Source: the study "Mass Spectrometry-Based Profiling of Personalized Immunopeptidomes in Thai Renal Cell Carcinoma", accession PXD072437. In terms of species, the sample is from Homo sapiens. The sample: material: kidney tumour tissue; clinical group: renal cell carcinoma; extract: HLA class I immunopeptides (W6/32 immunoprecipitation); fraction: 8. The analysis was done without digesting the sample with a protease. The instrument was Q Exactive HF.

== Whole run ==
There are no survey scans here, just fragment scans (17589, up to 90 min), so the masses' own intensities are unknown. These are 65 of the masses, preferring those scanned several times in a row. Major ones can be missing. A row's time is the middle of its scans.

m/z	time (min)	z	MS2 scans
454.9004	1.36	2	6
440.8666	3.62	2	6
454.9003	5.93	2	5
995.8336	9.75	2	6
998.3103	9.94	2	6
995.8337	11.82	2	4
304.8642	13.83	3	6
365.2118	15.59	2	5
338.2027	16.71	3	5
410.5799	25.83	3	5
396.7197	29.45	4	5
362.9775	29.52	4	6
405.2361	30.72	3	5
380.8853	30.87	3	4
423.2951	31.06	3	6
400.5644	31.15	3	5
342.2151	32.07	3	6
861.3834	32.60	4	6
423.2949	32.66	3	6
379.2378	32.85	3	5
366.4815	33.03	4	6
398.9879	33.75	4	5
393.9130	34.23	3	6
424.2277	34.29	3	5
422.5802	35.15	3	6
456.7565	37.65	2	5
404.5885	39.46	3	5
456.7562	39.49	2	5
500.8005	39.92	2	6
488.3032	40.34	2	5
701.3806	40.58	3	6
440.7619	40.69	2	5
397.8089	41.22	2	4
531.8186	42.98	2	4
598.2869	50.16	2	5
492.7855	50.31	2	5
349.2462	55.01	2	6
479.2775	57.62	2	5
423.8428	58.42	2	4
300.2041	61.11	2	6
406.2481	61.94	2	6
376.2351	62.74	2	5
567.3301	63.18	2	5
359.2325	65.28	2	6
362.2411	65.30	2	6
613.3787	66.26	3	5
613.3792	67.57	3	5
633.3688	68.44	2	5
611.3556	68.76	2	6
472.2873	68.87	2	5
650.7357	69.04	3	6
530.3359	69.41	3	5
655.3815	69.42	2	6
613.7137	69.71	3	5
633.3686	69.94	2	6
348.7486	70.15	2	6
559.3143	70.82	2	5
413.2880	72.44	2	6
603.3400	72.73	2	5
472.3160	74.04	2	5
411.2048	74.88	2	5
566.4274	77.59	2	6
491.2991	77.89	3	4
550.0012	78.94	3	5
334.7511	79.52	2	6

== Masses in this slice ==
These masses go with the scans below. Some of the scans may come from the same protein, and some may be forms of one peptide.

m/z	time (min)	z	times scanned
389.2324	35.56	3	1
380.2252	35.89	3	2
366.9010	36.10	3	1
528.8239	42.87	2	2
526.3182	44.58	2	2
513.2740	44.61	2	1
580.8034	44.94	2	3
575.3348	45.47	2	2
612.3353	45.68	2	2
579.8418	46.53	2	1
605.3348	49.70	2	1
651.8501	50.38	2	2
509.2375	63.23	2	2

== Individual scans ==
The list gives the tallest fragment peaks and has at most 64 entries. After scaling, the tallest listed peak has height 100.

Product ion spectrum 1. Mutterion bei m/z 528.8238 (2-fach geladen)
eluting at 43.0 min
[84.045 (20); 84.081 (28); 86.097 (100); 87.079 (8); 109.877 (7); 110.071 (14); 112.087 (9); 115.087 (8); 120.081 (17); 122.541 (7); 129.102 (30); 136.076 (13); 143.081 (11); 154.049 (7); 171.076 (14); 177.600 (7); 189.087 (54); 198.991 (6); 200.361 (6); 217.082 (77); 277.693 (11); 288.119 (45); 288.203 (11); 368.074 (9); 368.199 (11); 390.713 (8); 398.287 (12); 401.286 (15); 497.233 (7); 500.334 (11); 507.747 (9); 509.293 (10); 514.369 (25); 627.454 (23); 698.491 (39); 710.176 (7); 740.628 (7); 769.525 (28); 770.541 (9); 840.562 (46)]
Marked peaks: 288.203 y2 | 401.286 y3 | 514.369 y4 | 627.454 y5 | 698.491 y6 | 769.525 y7 | 840.562 y8 | 217.082 b2 | 288.119 b3 | 189.087 a2 | 115.087 int AA-CO | 143.081 int AA | 84.045 immonium E-H2O | 86.097 immonium L/I | 112.087 immonium R-NH3
Assignment: SEAAALLIRL (confidence 0.99)

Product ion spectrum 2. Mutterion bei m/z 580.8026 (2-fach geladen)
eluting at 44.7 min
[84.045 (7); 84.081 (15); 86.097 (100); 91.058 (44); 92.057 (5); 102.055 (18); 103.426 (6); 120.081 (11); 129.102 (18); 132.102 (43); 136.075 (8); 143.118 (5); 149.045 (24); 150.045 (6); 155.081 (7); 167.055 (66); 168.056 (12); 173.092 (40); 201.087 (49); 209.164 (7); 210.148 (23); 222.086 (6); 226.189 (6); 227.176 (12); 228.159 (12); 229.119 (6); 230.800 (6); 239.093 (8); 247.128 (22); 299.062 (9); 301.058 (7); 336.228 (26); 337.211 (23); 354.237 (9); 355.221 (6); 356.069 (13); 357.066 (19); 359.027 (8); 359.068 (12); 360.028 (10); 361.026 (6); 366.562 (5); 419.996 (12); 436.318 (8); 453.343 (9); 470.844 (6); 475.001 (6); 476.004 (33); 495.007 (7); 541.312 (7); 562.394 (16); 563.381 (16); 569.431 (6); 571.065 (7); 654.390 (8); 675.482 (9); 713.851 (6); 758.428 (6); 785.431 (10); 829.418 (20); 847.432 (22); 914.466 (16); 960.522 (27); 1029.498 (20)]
Marked peaks: 132.102 y1 | 247.128 y2 | 847.432 y7 | 960.522 y8 | 201.087 b2 | 541.312 b5 | 654.390 b6 | 785.431 b7 | 914.466 b8 | 1029.498 b9 | 229.119 y2-H2O | 829.418 y7-H2O | 173.092 a2 | 84.045 immonium E-H2O | 86.097 immonium L/I | 102.055 immonium E
Assignment: AEIARLMEDL (confidence 0.99)

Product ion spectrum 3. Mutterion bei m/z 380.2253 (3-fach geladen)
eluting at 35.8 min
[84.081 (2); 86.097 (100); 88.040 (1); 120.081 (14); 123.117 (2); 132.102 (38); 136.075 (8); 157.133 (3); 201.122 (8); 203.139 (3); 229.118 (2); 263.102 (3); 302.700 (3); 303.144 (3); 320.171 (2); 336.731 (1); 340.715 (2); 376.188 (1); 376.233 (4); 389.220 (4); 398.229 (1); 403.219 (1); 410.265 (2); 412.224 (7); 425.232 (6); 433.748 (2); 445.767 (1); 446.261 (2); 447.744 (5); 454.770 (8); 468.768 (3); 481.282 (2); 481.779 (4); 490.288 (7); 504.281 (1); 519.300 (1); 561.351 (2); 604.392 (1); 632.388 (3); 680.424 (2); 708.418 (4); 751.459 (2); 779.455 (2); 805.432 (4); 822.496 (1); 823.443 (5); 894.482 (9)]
Marked peaks: 132.102 y1 | 203.139 y2 | 320.171 b2 | 561.351 b4 | 708.418 b5 | 823.443 b6 | 412.224 b6 2+ | 468.768 b7 2+ | 504.281 b8 2+ | 303.144 b2-NH3 | 805.432 b6-H2O | 403.219 b6-H2O 2+ | 680.424 a5 | 201.122 int DL-CO | 229.118 int DL | 263.102 int FD | 376.188 int LFD | 84.081 immonium K-NH3 | 86.097 immonium L/I | 88.040 immonium D | 120.081 immonium F | 136.075 immonium Y
Assignment: YRKLFDLAL (confidence 0.99)

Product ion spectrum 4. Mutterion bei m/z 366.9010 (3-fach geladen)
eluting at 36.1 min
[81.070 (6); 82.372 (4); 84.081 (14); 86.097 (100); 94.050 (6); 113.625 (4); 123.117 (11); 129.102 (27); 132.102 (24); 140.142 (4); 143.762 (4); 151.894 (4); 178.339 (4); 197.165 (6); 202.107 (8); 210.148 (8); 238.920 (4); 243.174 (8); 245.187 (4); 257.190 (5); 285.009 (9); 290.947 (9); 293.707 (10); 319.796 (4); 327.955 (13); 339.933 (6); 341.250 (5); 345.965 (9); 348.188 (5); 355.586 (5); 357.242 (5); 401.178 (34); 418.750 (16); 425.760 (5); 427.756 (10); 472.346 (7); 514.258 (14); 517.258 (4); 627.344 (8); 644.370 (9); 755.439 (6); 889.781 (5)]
Marked peaks: 132.102 y1 | 245.187 y2 | 472.346 y4 | 401.178 b3 | 514.258 b4 | 627.344 b5 | 755.439 b6 | 427.756 b7 2+ | 341.250 y6-NH3 2+ | 418.750 b7-H2O 2+ | 84.081 immonium K-NH3 | 86.097 immonium L/I
Assignment: REDLIKVLL (confidence 0.99)

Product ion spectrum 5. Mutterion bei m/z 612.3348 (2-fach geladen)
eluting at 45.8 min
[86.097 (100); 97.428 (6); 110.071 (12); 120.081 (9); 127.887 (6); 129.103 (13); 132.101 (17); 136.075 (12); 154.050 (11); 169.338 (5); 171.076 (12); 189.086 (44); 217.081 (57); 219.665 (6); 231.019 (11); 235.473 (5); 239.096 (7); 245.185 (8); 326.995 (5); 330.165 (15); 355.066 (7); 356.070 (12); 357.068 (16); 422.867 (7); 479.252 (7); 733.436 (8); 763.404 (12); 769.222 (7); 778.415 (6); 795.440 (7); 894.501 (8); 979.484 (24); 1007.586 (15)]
Marked peaks: 132.101 y1 | 245.185 y2 | 795.440 y7 | 894.501 y8 | 1007.586 y9 | 217.081 b2 | 330.165 b3 | 979.484 b9 | 189.086 a2 | 86.097 immonium L/I | 110.071 immonium H
Assignment: SELVEHLGNLL (confidence 0.98)

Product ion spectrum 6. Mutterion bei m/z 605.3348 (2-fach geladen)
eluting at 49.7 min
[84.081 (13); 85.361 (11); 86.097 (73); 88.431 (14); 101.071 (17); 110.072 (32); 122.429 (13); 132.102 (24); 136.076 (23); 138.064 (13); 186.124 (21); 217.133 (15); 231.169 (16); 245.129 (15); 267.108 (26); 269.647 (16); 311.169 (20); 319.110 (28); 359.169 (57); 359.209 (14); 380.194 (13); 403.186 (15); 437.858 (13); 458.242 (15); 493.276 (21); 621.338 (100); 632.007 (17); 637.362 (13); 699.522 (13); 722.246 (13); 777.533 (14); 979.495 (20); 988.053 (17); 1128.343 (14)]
Marked peaks: 132.102 y1 | 231.169 y2 | 267.108 b2 | 380.194 b3 | 493.276 b4 | 621.338 b5 | 311.169 b5 2+ | 979.495 b8 | 217.133 int PF-CO | 245.129 int PF | 359.169 int PFN | 458.242 int PFNV | 86.097 immonium L/I | 101.071 immonium Q | 110.072 immonium H
Assignment: HELLQPFNVL (confidence 0.99)

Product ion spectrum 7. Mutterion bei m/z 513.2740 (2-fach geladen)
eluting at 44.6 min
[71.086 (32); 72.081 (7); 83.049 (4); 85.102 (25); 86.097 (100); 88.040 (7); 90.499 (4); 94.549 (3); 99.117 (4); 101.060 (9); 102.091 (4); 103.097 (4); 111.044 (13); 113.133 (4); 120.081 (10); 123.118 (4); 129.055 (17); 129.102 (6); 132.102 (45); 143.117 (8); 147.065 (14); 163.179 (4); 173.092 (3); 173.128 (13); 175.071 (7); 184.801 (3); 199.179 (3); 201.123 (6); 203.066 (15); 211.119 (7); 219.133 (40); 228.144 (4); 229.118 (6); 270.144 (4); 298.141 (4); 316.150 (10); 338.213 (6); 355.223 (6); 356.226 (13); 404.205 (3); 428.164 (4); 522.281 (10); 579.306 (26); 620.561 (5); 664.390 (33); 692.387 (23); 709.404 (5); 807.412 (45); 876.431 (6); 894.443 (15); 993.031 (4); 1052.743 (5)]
Marked peaks: 132.102 y1 | 219.133 y2 | 228.144 b2 | 522.281 b4 | 579.306 b5 | 692.387 b6 | 807.412 b7 | 404.205 b7 2+ | 894.443 b8 | 201.123 y2-H2O | 316.150 y3-H2O | 211.119 b2-NH3 | 876.431 b8-H2O | 664.390 a6 | 175.071 int DS-CO | 203.066 int DS | 229.118 int ID | 86.097 immonium L/I | 88.040 immonium D | 120.081 immonium F
Assignment: ARFFGIDSL (confidence 0.99)

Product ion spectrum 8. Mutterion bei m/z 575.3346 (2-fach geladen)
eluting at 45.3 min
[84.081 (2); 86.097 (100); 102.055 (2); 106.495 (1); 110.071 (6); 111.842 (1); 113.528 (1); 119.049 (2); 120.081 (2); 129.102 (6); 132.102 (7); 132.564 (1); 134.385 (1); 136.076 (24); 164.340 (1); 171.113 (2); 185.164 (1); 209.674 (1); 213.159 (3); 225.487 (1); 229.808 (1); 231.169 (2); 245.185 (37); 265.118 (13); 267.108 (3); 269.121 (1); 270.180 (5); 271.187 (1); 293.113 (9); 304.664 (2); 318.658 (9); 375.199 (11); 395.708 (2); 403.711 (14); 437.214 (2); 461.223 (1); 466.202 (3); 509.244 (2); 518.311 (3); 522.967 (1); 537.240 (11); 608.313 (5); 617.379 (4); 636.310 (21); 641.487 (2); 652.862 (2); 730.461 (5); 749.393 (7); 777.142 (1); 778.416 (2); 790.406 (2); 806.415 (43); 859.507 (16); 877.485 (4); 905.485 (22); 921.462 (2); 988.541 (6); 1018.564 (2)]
Marked peaks: 132.102 y1 | 245.185 y2 | 267.108 b2 | 466.202 b4 | 537.240 b5 | 269.121 b5 2+ | 636.310 b6 | 318.658 b6 2+ | 749.393 b7 | 375.199 b7 2+ | 806.415 b8 | 403.711 b8 2+ | 905.485 b9 | 1018.564 b10 | 509.244 a5 | 608.313 a6 | 778.416 a8 | 877.485 a9 | 171.113 int AV | 185.164 int VL-CO | 213.159 int VL | 270.180 int VLG | 86.097 immonium L/I | 102.055 immonium E | 110.071 immonium H
Assignment: HEAQAVLGVLL (confidence 0.99)

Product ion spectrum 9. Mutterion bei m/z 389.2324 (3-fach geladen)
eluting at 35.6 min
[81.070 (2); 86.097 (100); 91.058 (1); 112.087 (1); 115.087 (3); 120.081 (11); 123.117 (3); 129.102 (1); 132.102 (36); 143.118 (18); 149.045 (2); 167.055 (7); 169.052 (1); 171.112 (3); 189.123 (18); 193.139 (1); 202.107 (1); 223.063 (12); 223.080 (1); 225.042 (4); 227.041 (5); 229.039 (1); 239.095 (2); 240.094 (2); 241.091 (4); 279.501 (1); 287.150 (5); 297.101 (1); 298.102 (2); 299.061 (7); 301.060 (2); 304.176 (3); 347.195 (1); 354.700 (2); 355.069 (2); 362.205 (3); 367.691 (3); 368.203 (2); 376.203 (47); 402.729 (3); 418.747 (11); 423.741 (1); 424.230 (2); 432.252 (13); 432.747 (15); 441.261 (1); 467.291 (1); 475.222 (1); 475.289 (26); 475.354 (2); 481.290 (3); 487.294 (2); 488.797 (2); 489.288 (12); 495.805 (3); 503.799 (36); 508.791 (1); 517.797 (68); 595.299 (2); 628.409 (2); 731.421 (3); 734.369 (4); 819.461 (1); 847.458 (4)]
Marked peaks: 132.102 y1 | 189.123 y2 | 628.409 y6 | 304.176 b2 | 595.299 b5 | 376.203 b6 2+ | 432.747 b7 2+ | 489.288 b8 2+ | 517.797 b9 2+ | 171.112 y2-H2O | 287.150 b2-NH3 | 734.369 b6-NH3 | 367.691 b6-NH3 2+ | 847.458 b7-NH3 | 423.741 b7-H2O 2+ | 424.230 b7-NH3 2+ | 508.791 b9-H2O 2+ | 86.097 immonium L/I | 112.087 immonium R-NH3 | 120.081 immonium F
Assignment: FRFSGRILGL (confidence 0.99)

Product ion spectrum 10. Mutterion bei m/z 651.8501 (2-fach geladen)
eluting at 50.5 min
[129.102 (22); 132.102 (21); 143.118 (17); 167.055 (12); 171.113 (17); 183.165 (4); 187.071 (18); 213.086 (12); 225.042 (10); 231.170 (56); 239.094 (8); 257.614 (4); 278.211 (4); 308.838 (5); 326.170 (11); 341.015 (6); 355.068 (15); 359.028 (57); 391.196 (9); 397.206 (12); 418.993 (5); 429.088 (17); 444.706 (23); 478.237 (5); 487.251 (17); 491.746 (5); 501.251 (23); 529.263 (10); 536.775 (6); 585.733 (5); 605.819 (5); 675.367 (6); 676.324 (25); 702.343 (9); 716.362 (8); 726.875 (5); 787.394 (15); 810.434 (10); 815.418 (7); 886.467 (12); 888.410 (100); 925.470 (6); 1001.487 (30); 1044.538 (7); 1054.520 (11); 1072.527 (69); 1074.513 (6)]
Marked peaks: 132.102 y1 | 231.170 y2 | 187.071 b2 | 529.263 b5 | 676.324 b6 | 888.410 b8 | 444.706 b8 2+ | 1001.487 b9 | 501.251 b9 2+ | 1072.527 b10 | 536.775 b10 2+ | 397.206 b4-NH3 | 1054.520 b10-H2O | 1044.538 a10 | 143.118 int AV-CO | 171.113 int AV | 213.086 int PD | 326.170 int PDL | 391.196 int KDF
Assignment: GEVKDFPDLAVL (confidence 0.99)

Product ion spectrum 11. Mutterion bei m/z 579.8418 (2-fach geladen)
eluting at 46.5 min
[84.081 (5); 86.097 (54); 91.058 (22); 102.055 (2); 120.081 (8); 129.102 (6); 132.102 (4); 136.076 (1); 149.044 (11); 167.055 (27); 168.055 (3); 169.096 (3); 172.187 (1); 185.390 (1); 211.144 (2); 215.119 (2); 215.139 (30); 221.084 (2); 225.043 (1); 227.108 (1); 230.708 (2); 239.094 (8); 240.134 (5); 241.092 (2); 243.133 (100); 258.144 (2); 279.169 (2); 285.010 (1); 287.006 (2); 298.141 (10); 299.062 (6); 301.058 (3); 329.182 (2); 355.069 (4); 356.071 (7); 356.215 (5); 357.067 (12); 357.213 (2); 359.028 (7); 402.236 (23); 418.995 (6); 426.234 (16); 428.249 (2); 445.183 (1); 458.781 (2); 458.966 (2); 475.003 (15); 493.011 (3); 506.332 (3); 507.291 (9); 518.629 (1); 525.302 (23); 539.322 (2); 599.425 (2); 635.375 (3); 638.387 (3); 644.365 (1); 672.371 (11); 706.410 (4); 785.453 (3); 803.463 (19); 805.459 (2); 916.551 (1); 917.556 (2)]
Marked peaks: 132.102 y1 | 279.169 y2 | 506.332 y4 | 635.375 y5 | 706.410 y6 | 803.463 y7 | 402.236 y7 2+ | 916.551 y8 | 458.781 y8 2+ | 243.133 b2 | 356.215 b3 | 785.453 y7-H2O | 215.139 a2 | 169.096 int PA | 211.144 int IP | 240.134 int EK-H2O | 258.144 int EK | 298.141 int PAE | 329.182 int AEK | 357.213 int EKV | 426.234 int PAEK | 428.249 int AEKV | 525.302 int PAEKV | 672.371 int PAEKVF | 84.081 immonium K-NH3 | 86.097 immonium L/I | 102.055 immonium E | 120.081 immonium F
Assignment: IEIPAEKVFL (confidence 0.99)

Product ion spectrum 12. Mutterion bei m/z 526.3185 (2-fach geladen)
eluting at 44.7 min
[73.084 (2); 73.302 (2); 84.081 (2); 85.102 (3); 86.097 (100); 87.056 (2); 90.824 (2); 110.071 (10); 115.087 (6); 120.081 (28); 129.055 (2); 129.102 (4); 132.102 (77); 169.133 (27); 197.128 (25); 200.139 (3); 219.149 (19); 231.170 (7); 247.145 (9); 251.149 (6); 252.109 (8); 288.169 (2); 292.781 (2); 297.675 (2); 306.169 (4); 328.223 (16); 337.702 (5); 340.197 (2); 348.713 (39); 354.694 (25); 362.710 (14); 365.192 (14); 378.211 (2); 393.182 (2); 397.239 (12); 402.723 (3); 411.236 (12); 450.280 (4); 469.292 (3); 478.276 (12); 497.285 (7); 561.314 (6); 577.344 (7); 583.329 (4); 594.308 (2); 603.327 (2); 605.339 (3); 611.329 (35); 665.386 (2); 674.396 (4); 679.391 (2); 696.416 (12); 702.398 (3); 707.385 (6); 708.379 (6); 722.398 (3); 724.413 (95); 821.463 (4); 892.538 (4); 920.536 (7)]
Marked peaks: 132.102 y1 | 231.170 y2 | 328.223 y3 | 247.145 b2 | 497.285 b4 | 611.329 b5 | 306.169 b5 2+ | 724.413 b6 | 362.710 b6 2+ | 821.463 b7 | 411.236 b7 2+ | 920.536 b8 | 594.308 b5-NH3 | 707.385 b6-NH3 | 402.723 b7-NH3 2+ | 219.149 a2 | 469.292 a4 | 696.416 a6 | 892.538 a8 | 169.133 int PV-CO | 197.128 int PV | 251.149 int IH | 252.109 int HN | 365.192 int IHN | 478.276 int IHNL | 86.097 immonium L/I | 87.056 immonium N | 110.071 immonium H | 120.081 immonium F
Assignment: FVIHNLPVL (confidence 0.99)

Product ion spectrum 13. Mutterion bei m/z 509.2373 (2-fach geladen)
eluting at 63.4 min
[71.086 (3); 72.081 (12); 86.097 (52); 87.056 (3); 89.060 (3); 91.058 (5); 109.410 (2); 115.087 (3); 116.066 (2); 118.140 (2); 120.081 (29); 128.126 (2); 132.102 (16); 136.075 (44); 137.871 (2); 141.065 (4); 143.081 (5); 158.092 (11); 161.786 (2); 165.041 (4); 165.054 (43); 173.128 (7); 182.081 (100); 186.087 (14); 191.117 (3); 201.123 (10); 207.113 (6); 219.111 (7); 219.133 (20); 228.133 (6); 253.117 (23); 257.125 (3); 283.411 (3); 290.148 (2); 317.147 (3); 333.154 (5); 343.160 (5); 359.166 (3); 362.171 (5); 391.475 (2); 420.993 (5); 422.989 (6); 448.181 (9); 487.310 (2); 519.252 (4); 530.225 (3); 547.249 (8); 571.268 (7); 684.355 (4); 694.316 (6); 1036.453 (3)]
Marked peaks: 182.081 y1 | 253.117 y2 | 186.087 b2 | 333.154 b3 | 448.181 b4 | 547.249 b5 | 694.316 b6 | 530.225 b5-NH3 | 87.056 a1 | 158.092 a2 | 519.252 a5 | 115.087 int AA-CO | 143.081 int AA | 191.117 int AF-CO | 219.111 int AF | 290.148 int FAA | 362.171 int FDV | 72.081 immonium V | 120.081 immonium F | 136.075 immonium Y
Assignment: NAFDVFAAY (confidence 0.99)

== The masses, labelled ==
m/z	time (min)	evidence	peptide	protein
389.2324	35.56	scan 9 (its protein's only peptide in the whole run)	FRFSGRILGL	HECW1 (or a close relative) (rests on one peptide)
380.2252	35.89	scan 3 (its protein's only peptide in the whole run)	YRKLFDLAL	CYFIP1 (rests on one peptide)
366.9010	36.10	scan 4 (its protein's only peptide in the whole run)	REDLIKVLL	PNPLA4 (rests on one peptide)
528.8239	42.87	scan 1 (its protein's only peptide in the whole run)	SEAAALLIRL	TRAPPC8 (rests on one peptide)
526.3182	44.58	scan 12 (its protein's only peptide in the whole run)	FVIHNLPVL	SEPHS1 (rests on one peptide)
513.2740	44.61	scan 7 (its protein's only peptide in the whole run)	ARFFGIDSL	KCTD9 (rests on one peptide)
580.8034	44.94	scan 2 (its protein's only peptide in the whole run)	AEIARLMEDL	S100A6 (rests on one peptide)
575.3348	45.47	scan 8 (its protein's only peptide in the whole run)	HEAQAVLGVLL	TBL3 (rests on one peptide)
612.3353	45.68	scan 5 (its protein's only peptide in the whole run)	SELVEHLGNLL	KDR (rests on one peptide)
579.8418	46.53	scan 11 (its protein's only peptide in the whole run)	IEIPAEKVFL	PKM (or a close relative) (rests on one peptide)
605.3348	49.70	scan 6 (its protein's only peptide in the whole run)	HELLQPFNVL	PA2G4 (rests on one peptide)
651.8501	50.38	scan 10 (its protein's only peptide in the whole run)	GEVKDFPDLAVL	GGA2 (rests on one peptide)
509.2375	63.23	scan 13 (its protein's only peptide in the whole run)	NAFDVFAAY	TOB1 (rests on one peptide)